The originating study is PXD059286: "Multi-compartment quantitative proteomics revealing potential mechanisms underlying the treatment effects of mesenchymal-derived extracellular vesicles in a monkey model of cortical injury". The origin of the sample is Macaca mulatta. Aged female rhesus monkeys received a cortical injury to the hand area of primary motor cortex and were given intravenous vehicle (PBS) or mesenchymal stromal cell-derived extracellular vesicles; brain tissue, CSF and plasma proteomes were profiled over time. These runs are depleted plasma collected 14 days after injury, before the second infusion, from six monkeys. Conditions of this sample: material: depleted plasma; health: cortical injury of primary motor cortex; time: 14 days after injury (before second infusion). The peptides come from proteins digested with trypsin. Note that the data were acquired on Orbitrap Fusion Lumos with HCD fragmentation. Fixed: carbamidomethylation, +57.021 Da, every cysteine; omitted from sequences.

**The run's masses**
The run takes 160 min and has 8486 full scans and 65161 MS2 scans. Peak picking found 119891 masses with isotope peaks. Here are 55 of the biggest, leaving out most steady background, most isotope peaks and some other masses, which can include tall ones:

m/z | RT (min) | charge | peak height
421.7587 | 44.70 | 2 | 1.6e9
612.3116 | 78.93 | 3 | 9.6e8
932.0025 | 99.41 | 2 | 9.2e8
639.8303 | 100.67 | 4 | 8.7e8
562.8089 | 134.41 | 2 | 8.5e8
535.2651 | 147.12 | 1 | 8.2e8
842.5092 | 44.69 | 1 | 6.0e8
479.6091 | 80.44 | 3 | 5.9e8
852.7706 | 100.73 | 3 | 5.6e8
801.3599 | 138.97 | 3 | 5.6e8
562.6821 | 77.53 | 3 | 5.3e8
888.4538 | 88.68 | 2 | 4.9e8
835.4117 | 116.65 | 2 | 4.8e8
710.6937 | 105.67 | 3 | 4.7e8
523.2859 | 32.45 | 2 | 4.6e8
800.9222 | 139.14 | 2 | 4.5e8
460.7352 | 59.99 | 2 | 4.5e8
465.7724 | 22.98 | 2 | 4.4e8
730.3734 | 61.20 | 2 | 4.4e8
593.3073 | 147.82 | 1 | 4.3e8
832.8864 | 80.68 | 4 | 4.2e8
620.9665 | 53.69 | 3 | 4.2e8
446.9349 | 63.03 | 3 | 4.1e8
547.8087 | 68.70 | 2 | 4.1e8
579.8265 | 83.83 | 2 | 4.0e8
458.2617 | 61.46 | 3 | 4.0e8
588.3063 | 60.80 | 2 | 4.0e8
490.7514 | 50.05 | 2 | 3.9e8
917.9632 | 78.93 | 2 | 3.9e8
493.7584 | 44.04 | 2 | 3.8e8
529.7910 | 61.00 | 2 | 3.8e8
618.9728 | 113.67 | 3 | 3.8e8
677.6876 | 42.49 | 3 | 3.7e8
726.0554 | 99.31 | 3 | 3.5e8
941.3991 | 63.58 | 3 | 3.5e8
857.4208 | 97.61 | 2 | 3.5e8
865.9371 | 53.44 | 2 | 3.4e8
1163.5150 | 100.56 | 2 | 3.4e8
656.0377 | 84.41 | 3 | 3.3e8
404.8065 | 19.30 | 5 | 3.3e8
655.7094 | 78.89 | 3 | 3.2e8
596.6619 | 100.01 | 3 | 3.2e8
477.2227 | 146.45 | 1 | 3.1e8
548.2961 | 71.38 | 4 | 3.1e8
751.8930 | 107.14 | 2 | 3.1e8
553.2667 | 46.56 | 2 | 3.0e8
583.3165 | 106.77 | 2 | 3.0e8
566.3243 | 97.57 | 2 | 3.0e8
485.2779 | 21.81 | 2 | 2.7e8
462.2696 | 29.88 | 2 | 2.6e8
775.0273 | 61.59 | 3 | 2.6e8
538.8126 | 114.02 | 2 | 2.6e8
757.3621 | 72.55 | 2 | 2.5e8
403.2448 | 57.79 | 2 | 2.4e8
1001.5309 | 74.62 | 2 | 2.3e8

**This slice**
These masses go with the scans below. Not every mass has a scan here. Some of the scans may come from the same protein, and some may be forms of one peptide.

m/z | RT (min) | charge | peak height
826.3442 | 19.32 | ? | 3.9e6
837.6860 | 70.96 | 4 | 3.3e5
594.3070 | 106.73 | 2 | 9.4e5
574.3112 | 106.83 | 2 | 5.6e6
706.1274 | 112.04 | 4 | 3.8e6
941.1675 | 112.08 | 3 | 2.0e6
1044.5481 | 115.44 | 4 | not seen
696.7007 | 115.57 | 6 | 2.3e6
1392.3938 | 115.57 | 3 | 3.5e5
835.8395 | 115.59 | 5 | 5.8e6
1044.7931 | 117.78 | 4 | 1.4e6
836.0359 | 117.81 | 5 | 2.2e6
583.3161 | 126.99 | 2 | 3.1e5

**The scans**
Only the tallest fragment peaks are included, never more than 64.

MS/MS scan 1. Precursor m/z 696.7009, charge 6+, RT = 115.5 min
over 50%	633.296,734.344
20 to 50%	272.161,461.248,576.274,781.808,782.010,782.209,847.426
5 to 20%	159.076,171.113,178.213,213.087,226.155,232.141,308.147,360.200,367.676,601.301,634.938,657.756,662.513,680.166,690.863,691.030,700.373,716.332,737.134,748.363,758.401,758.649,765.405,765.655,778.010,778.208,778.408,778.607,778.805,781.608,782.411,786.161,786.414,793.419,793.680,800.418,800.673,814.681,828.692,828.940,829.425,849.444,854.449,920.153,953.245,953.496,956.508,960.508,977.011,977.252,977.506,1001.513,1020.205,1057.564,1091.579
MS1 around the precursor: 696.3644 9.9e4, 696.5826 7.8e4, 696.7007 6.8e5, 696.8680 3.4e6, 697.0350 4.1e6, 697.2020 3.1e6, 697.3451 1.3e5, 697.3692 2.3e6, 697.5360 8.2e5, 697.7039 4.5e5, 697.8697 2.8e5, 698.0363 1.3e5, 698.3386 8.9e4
Assignment: LGTPDFQLFKNGVAQEPVHLDSPAIKHQFLLTGDTQGR, probability 90%
From: Alpha-1-B glycoprotein (A1BG, F7FJQ0)
Peaks accounted for:
* 159.076 = internal GT
* 171.113 = b2
* 213.087 = internal PD
* 232.141 = y2
* 272.161 = b3
* 308.147 = y6-H2O²⁺
* 360.200 = y3
* 367.676 = y7²⁺
* 461.248 = y4
* 576.274 = y5
* 601.301 = internal PDFQL
* 633.296 = y6
* 700.373 = b13-H2O²⁺
* 716.332 = y7-H2O
* 734.344 = y7
* 748.363 = internal PDFQLF
* 800.418 = b15-NH3²⁺
* 829.425 = y8-H2O
* 847.426 = y8
* 854.449 = b8-H2O
* 920.153 = y25³⁺
* 960.508 = y9
* 1001.513 = b9-H2O

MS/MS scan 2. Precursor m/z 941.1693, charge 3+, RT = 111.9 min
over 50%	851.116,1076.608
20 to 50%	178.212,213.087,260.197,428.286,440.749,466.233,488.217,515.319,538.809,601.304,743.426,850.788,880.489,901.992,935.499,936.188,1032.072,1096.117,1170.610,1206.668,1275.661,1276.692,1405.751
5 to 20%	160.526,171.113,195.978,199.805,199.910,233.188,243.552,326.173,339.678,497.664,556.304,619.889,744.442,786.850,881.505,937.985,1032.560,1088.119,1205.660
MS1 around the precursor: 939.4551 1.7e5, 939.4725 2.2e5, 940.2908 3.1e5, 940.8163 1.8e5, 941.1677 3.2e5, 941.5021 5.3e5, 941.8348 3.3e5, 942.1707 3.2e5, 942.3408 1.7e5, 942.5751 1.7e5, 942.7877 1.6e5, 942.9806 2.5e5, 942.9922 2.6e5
Assignment: LGTPDFQLFKNGVAQEPVHLDSPAIK, probability 90%
From: Alpha-1-B glycoprotein (A1BG, F7FJQ0)
Peaks accounted for:
* 171.113 = b2
* 213.087 = internal PD
* 260.197 = y2
* 326.173 = internal EPV
* 428.286 = y4
* 440.749 = y8²⁺
* 466.233 = b5-H2O
* 488.217 = internal PDFQ
* 515.319 = y5
* 538.809 = y10²⁺
* 743.426 = y7
* 850.788 = y23³⁺
* 851.116 = y23³⁺ iso1
* 880.489 = y8
* 901.992 = y17²⁺
* 935.499 = precursor-NH3³⁺
* 1032.072 = y19²⁺
* 1076.608 = y10
* 1205.660 = y11
* 1206.668 = y11 iso1
* 1275.661 = y23²⁺

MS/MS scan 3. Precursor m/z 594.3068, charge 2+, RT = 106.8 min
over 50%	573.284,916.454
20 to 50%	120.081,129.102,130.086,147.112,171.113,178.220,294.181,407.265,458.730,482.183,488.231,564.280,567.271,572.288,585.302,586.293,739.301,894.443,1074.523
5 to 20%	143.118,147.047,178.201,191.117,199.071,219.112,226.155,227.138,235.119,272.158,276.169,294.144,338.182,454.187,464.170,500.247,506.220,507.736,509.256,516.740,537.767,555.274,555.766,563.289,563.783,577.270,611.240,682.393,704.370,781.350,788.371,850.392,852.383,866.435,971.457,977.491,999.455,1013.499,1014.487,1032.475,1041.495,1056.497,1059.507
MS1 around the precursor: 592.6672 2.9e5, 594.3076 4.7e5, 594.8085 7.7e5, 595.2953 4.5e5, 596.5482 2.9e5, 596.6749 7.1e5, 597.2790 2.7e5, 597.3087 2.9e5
Assignment: LGTPDFQLFK, carrying a sodium ion in place of a proton (+21.982 Da) at an undetermined site, probability 90%
From: Alpha-1-B glycoprotein (A1BG, F7FJQ0)
Peaks accounted for:
* 120.081 = immonium F
* 129.102 = y1-H2O
* 130.086 = y1-NH3
* 143.118 = a2
* 147.112 = y1
* 171.113 = b2
* 272.158 = b3
* 276.169 = y2-H2O
* 294.181 = y2
* 407.265 = y3
* 458.730 = y7²⁺
* 500.247 = y8-H2O²⁺
* 506.220 = b5
* 509.256 = y8²⁺
* 537.767 = y9²⁺
* 585.302 = precursor-H2O²⁺
* 682.393 = y5
* 781.350 = b7
* 916.454 = y7
* 1013.499 = a9
* 1041.495 = b9
* 1074.523 = y9

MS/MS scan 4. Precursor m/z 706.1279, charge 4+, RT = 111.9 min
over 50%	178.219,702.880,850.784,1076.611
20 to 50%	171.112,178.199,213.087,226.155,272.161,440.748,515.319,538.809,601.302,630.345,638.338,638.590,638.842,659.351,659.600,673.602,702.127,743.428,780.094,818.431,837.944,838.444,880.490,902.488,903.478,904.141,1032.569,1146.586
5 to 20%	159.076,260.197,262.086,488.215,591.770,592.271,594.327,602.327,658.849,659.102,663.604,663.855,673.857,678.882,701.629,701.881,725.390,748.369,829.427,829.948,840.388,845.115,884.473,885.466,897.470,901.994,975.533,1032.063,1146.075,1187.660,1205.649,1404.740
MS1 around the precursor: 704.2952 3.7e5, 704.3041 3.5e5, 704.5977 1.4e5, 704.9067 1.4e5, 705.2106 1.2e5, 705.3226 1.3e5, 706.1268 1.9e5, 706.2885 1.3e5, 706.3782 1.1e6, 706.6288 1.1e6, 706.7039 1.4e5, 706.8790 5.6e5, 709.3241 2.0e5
Same neutral mass as scan 2, at another charge and at about the same time. Shared peaks include that scan's y8, y8²⁺, y10, y10²⁺, y11, y17²⁺, y19²⁺ and y23³⁺.
Assignment: LGTPDFQLFKNGVAQEPVHLDSPAIK, probability 99%
From: Alpha-1-B glycoprotein (A1BG, F7FJQ0)
Peaks accounted for:
* 159.076 = internal GT
* 171.112 = b2
* 213.087 = internal PD
* 260.197 = y2
* 272.161 = b3
* 440.748 = y8²⁺
* 488.215 = internal PDFQ
* 515.319 = y5
* 538.809 = y10²⁺
* 594.327 = y11-H2O²⁺
* 601.302 = internal PDFQL
* 630.345 = y6
* 638.338 = y23⁴⁺
* 638.590 = y23⁴⁺ iso1
* 638.842 = y23⁴⁺ iso2
* 658.849 = y12-NH3²⁺
* 663.604 = y24⁴⁺
* 663.855 = y24⁴⁺ iso1
* 701.629 = precursor-H2O⁴⁺
* 701.881 = precursor-NH3⁴⁺
* 702.127 = precursor-NH3⁴⁺ iso1
* 702.880 = y13²⁺
* 743.428 = y7
* 748.369 = internal PDFQLF
* 780.094 = y21³⁺
* 818.431 = y22³⁺
* 829.427 = y16-NH3²⁺
* 837.944 = y16²⁺
* 838.444 = y16²⁺ iso1
* 850.784 = y23³⁺
* 880.490 = y8
* 884.473 = y24³⁺
* 901.994 = y17²⁺
* 902.488 = y17²⁺ iso1
* 903.478 = y25³⁺
* 975.533 = y18²⁺
* 1032.063 = y19²⁺
* 1032.569 = y19²⁺ iso1
* 1076.611 = y10
* 1205.649 = y11
* 1404.740 = y13

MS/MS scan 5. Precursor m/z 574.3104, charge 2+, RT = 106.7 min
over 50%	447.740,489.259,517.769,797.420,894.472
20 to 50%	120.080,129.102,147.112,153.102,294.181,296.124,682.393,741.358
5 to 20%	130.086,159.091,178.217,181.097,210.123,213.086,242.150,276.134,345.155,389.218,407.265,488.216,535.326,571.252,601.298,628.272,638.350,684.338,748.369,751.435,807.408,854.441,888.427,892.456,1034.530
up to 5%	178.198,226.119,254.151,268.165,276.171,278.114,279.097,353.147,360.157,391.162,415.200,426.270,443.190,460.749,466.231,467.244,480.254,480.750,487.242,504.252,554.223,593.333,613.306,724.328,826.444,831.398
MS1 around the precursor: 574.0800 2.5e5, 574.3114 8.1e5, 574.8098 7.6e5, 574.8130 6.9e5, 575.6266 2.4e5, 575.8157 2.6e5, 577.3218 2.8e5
Against scan 3, the neutral mass is about 39.99 Da lighter. Shared peaks include that scan's y1, y2, y3 and y5. Shifted by that mass, divided by the ion's charge: scan 3's b5 to 466.231, b7 to 741.358, y8²⁺ to 489.259, y9 to 1034.530, y9²⁺ to 517.769.
Assignment: LGT[-18.0106]PDFQLFK, probability 85%
From: Alpha-1-B glycoprotein (A1BG, F7FJQ0)
Peaks accounted for:
* 120.080 = immonium F
* 129.102 = y1-H2O
* 130.086 = y1-NH3
* 147.112 = y1
* 153.102 = b2-H2O
* 181.097 = internal T[-18.0106]P
* 213.086 = internal PD
* 242.150 = internal QL
* 254.151 = b3
* 276.134 = internal FQ
* 276.171 = y2-H2O
* 278.114 = internal T[-18.0106]PD-H2O
* 294.181 = y2
* 296.124 = internal T[-18.0106]PD
* 353.147 = internal GT[-18.0106]PD
* 360.157 = internal PDF
* 389.218 = internal FQL
* 391.162 = internal DFQ
* 407.265 = y3
* 443.190 = internal T[-18.0106]PDF
* 447.740 = y7²⁺
* 466.231 = b5
* 480.254 = y8-H2O²⁺
* 480.750 = y8-NH3²⁺
* 488.216 = internal PDFQ
* 489.259 = y8²⁺
* 517.769 = y9²⁺
* 535.326 = y4
* 601.298 = internal PDFQL
* 682.393 = y5
* 724.328 = b7-NH3
* 741.358 = b7
* 748.369 = internal PDFQLF
* 797.420 = y6
* 826.444 = a8
* 854.441 = b8
* 894.472 = y7
* 1034.530 = y9

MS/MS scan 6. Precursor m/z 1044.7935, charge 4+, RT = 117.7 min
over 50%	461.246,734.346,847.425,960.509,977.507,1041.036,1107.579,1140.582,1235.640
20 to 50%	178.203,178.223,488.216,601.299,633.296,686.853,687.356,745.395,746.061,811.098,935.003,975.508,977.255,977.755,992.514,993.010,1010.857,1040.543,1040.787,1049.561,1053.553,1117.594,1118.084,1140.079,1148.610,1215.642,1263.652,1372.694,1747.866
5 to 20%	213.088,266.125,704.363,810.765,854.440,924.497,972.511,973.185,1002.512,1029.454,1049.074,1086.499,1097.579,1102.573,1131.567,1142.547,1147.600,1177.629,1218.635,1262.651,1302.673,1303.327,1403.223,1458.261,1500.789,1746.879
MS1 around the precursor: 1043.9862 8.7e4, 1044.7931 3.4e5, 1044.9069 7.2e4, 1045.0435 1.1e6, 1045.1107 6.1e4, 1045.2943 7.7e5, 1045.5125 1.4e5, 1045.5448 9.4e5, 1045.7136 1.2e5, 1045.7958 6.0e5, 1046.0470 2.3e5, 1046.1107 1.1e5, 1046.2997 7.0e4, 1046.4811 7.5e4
Relative to scan 1, this peptide measures about 0.98 Da heavier. Recurring here: scan 1's y4, y6, y7, y8 and y9.
Assignment: LGTPDFQLFKN[+0.9840]GVAQEPVHLDSPAIKHQFLLTGDTQGR, probability 70%
From: Alpha-1-B glycoprotein (A1BG, F7FJQ0), if the peptide is right
Peaks accounted for:
* 213.088 = internal PD
* 266.125 = internal HQ
* 461.246 = y4
* 488.216 = internal PDFQ
* 601.299 = internal PDFQL
* 633.296 = y6
* 686.853 = y12²⁺
* 687.356 = y12²⁺ iso1
* 734.346 = y7
* 745.395 = b14²⁺
* 810.765 = y22³⁺
* 811.098 = y22³⁺ iso1
* 847.425 = y8
* 854.440 = b8-H2O
* 935.003 = y17²⁺
* 960.509 = y9
* 992.514 = y18²⁺
* 993.010 = y18²⁺ iso1
* 1002.512 = b9-NH3
* 1040.543 = b19²⁺
* 1041.036 = b19²⁺ iso1
* 1049.074 = y19²⁺
* 1107.579 = y10
* 1117.594 = y20²⁺
* 1147.600 = b10
* 1215.642 = y22²⁺
* 1218.635 = y11-NH3
* 1235.640 = y11
* 1262.651 = b11
* 1263.652 = b11 iso1
* 1372.694 = y12
* 1500.789 = y13
* 1746.879 = b16

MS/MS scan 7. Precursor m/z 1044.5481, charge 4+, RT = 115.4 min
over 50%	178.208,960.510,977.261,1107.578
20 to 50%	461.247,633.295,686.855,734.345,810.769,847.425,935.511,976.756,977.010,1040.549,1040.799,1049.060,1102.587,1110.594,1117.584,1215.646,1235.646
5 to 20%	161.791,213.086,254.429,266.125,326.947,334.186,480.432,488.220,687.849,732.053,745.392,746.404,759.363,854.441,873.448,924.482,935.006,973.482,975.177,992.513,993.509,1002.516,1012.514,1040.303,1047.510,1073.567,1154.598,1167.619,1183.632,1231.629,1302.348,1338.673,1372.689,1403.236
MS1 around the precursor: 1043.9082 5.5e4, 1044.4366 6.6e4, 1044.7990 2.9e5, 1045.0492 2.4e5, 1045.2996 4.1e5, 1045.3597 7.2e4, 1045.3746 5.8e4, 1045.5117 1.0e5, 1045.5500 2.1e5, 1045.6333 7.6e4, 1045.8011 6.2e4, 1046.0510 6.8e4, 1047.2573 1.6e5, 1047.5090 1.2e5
Same neutral mass as scan 1, in a different charge state and at about the same time. Recurring here: scan 1's y4, y6, y7, y8 and y9.
Assignment: LGTPDFQLFKNGVAQEPVHLDSPAIKHQFLLTGDTQGR, probability 90%
From: Alpha-1-B glycoprotein (A1BG, F7FJQ0)
Peaks accounted for:
* 213.086 = internal PD
* 266.125 = internal HQ
* 334.186 = internal PVH
* 461.247 = y4
* 633.295 = y6
* 686.855 = y12²⁺
* 734.345 = y7
* 745.392 = y20³⁺
* 759.363 = b7
* 810.769 = y22³⁺
* 847.425 = y8
* 854.441 = b8-H2O
* 873.448 = b16²⁺
* 935.006 = y17²⁺
* 935.511 = y17²⁺ iso1
* 960.510 = y9
* 976.756 = y35⁴⁺
* 977.010 = y35⁴⁺ iso1
* 977.261 = y35⁴⁺ iso2
* 992.513 = y18²⁺
* 1040.303 = precursor-NH3⁴⁺
* 1040.549 = y19-NH3²⁺
* 1049.060 = y19²⁺
* 1107.578 = y10
* 1117.584 = y20²⁺
* 1215.646 = y22²⁺
* 1235.646 = y11
* 1372.689 = y12

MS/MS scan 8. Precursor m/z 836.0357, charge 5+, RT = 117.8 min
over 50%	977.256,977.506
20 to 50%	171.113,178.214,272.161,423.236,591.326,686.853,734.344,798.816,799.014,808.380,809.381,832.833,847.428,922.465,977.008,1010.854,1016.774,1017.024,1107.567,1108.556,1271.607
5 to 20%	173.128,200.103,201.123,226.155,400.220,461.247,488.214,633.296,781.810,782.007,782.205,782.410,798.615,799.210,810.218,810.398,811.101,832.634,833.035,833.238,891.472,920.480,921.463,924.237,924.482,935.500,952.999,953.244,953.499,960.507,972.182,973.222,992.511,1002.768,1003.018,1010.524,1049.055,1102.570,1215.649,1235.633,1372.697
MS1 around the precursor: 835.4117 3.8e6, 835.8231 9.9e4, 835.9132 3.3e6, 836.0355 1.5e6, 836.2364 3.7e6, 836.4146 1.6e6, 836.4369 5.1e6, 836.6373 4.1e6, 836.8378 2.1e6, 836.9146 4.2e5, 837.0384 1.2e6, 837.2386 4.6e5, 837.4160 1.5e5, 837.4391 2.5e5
Compared with scan 7, this peptide measures about 0.98 Da heavier. The peaks in common include that scan's y9, y10, y11, y12, y12²⁺, y18²⁺, y19²⁺ and y22²⁺.
Assignment: LGTPDFQLFKN[+0.9840]GVAQEPVHLDSPAIKHQFLLTGDTQGR, probability 70%
From: Alpha-1-B glycoprotein (A1BG, F7FJQ0), if the peptide is right
Peaks accounted for:
* 171.113 = b2
* 272.161 = b3
* 400.220 = internal KN[+0.9840]GV
* 461.247 = y4
* 488.214 = internal PDFQ
* 633.296 = y6
* 686.853 = y12²⁺
* 734.344 = y7
* 781.810 = y35⁵⁺
* 782.007 = y35⁵⁺ iso1
* 782.205 = y35⁵⁺ iso2
* 782.410 = y35⁵⁺ iso3
* 832.634 = precursor-NH3⁵⁺
* 832.833 = precursor-NH3⁵⁺ iso1
* 833.035 = precursor-NH3⁵⁺ iso2
* 833.238 = precursor-NH3⁵⁺ iso3
* 847.428 = y8
* 922.465 = b17²⁺
* 935.500 = b26³⁺
* 960.507 = y9
* 972.182 = y27³⁺
* 992.511 = y18²⁺
* 1010.524 = y28³⁺
* 1010.854 = y28³⁺ iso1
* 1049.055 = y19²⁺
* 1107.567 = y10
* 1215.649 = y22²⁺
* 1235.633 = y11
* 1372.697 = y12

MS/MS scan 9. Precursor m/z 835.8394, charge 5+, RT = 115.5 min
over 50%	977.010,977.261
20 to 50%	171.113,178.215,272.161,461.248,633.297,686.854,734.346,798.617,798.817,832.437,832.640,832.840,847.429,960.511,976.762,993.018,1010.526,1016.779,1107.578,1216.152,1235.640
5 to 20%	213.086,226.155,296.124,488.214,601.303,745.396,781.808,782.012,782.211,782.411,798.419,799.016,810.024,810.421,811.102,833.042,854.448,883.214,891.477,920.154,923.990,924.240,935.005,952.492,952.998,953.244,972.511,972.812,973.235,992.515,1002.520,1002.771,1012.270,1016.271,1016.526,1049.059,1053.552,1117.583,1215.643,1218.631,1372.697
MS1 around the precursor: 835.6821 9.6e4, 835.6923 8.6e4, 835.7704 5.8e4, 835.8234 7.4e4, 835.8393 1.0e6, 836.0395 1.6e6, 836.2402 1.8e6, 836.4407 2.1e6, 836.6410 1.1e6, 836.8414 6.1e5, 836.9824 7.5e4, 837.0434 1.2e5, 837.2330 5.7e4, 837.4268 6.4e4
Same neutral mass as scan 1, in a different charge state and at about the same time. Shared peaks include that scan's b2, b3, y4, y6, y7, y8, y9 and y25³⁺.
Assignment: LGTPDFQLFKNGVAQEPVHLDSPAIKHQFLLTGDTQGR, probability 90%
From: Alpha-1-B glycoprotein (A1BG, F7FJQ0)
Peaks accounted for:
* 171.113 = b2
* 272.161 = b3
* 461.248 = y4
* 488.214 = internal PDFQ
* 601.303 = internal PDFQL
* 633.297 = y6
* 686.854 = y12²⁺
* 734.346 = y7
* 745.396 = y20³⁺
* 832.437 = precursor-NH3⁵⁺
* 832.640 = precursor-NH3⁵⁺ iso1
* 832.840 = precursor-NH3⁵⁺ iso2
* 833.042 = precursor-NH3⁵⁺ iso3
* 847.429 = y8
* 854.448 = b8-H2O
* 920.154 = y25³⁺
* 935.005 = y17²⁺
* 960.511 = y9
* 992.515 = y18²⁺
* 993.018 = y18²⁺ iso1
* 1049.059 = y19²⁺
* 1107.578 = y10
* 1117.583 = y20²⁺
* 1215.643 = y22²⁺
* 1216.152 = y22²⁺ iso1
* 1235.640 = y11
* 1372.697 = y12

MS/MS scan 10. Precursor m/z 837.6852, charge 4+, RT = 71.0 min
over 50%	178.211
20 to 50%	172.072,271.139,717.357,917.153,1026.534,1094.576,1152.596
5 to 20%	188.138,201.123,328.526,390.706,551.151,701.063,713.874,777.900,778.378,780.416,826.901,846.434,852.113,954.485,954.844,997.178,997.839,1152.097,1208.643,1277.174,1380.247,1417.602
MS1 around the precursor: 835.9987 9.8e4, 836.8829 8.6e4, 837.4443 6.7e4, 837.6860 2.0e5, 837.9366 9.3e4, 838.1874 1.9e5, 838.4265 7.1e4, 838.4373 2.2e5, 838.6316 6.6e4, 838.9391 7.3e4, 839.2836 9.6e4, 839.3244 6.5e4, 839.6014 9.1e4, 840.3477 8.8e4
Assignment: NGVAQEPVHLDSPAIKHQFLLTGDTQGRYR, probability 90%
From: Alpha-1-B glycoprotein (A1BG, F7FJQ0)
Peaks accounted for:
* 172.072 = b2
* 271.139 = b3
* 390.706 = y6²⁺
* 713.874 = y12²⁺
* 777.900 = y13²⁺
* 778.378 = b8-NH3
* 780.416 = y6
* 846.434 = y14²⁺
* 917.153 = y24³⁺
* 1026.534 = y27³⁺
* 1094.576 = y19²⁺
* 1152.097 = y20²⁺
* 1152.596 = y20²⁺ iso1
* 1208.643 = y21²⁺
* 1277.174 = y22²⁺

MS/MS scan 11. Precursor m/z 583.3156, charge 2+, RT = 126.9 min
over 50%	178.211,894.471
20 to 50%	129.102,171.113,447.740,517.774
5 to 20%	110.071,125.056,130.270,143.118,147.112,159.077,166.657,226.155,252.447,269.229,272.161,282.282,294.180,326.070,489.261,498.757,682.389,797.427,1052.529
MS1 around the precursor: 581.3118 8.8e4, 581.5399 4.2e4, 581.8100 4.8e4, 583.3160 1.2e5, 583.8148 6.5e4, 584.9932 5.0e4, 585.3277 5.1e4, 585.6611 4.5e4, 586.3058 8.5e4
Relative to scan 5, the neutral mass is about 18.01 Da heavier. The peaks in common include scan 5's y1, y2, y5, y6, y7 and y7²⁺. Shifted by that mass: scan 5's b3 to 272.161, y9 to 1052.529.
Assignment: LGTPDFQLFK, probability 99%
From: Alpha-1-B glycoprotein (A1BG, F7FJQ0)
Peaks accounted for:
* 129.102 = y1-H2O
* 143.118 = a2
* 147.112 = y1
* 159.077 = internal GT
* 171.113 = b2
* 272.161 = b3
* 294.180 = y2
* 447.740 = y7²⁺
* 489.261 = y8-H2O²⁺
* 517.774 = y9-H2O²⁺
* 682.389 = y5
* 797.427 = y6
* 894.471 = y7
* 1052.529 = y9

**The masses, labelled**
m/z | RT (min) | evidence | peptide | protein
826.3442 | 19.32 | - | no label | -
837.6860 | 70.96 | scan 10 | NGVAQEPVHLDSPAIKHQFLLTGDTQGRYR | A1BG
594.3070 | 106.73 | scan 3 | LGTPDFQLFK + a sodium ion in place of a proton (+21.982 Da) (site open) | A1BG
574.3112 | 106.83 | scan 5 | LGT[-18.0106]PDFQLFK | A1BG
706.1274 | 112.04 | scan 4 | LGTPDFQLFKNGVAQEPVHLDSPAIK | A1BG
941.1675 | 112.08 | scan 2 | LGTPDFQLFKNGVAQEPVHLDSPAIK | A1BG
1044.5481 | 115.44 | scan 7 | LGTPDFQLFKNGVAQEPVHLDSPAIKHQFLLTGDTQGR | A1BG
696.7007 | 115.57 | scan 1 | LGTPDFQLFKNGVAQEPVHLDSPAIKHQFLLTGDTQGR | A1BG
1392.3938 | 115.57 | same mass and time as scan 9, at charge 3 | LGTPDFQLFKNGVAQEPVHLDSPAIKHQFLLTGDTQGR | A1BG
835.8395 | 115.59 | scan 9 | LGTPDFQLFKNGVAQEPVHLDSPAIKHQFLLTGDTQGR | A1BG
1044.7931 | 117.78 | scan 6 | LGTPDFQLFKN[+0.9840]GVAQEPVHLDSPAIKHQFLLTGDTQGR (uncertain) | A1BG, if the peptide is right
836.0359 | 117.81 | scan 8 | LGTPDFQLFKN[+0.9840]GVAQEPVHLDSPAIKHQFLLTGDTQGR (uncertain) | A1BG, if the peptide is right
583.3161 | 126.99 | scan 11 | LGTPDFQLFK | A1BG

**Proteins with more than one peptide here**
- Scans 1, 2, 3, 4, 5, 7, 9, 10 and 11: 4 peptides of Alpha-1-B glycoprotein (A1BG, F7FJQ0). These scans cover residues 101-140 of its 549 residues. Scans 6 and 8 may belong here too.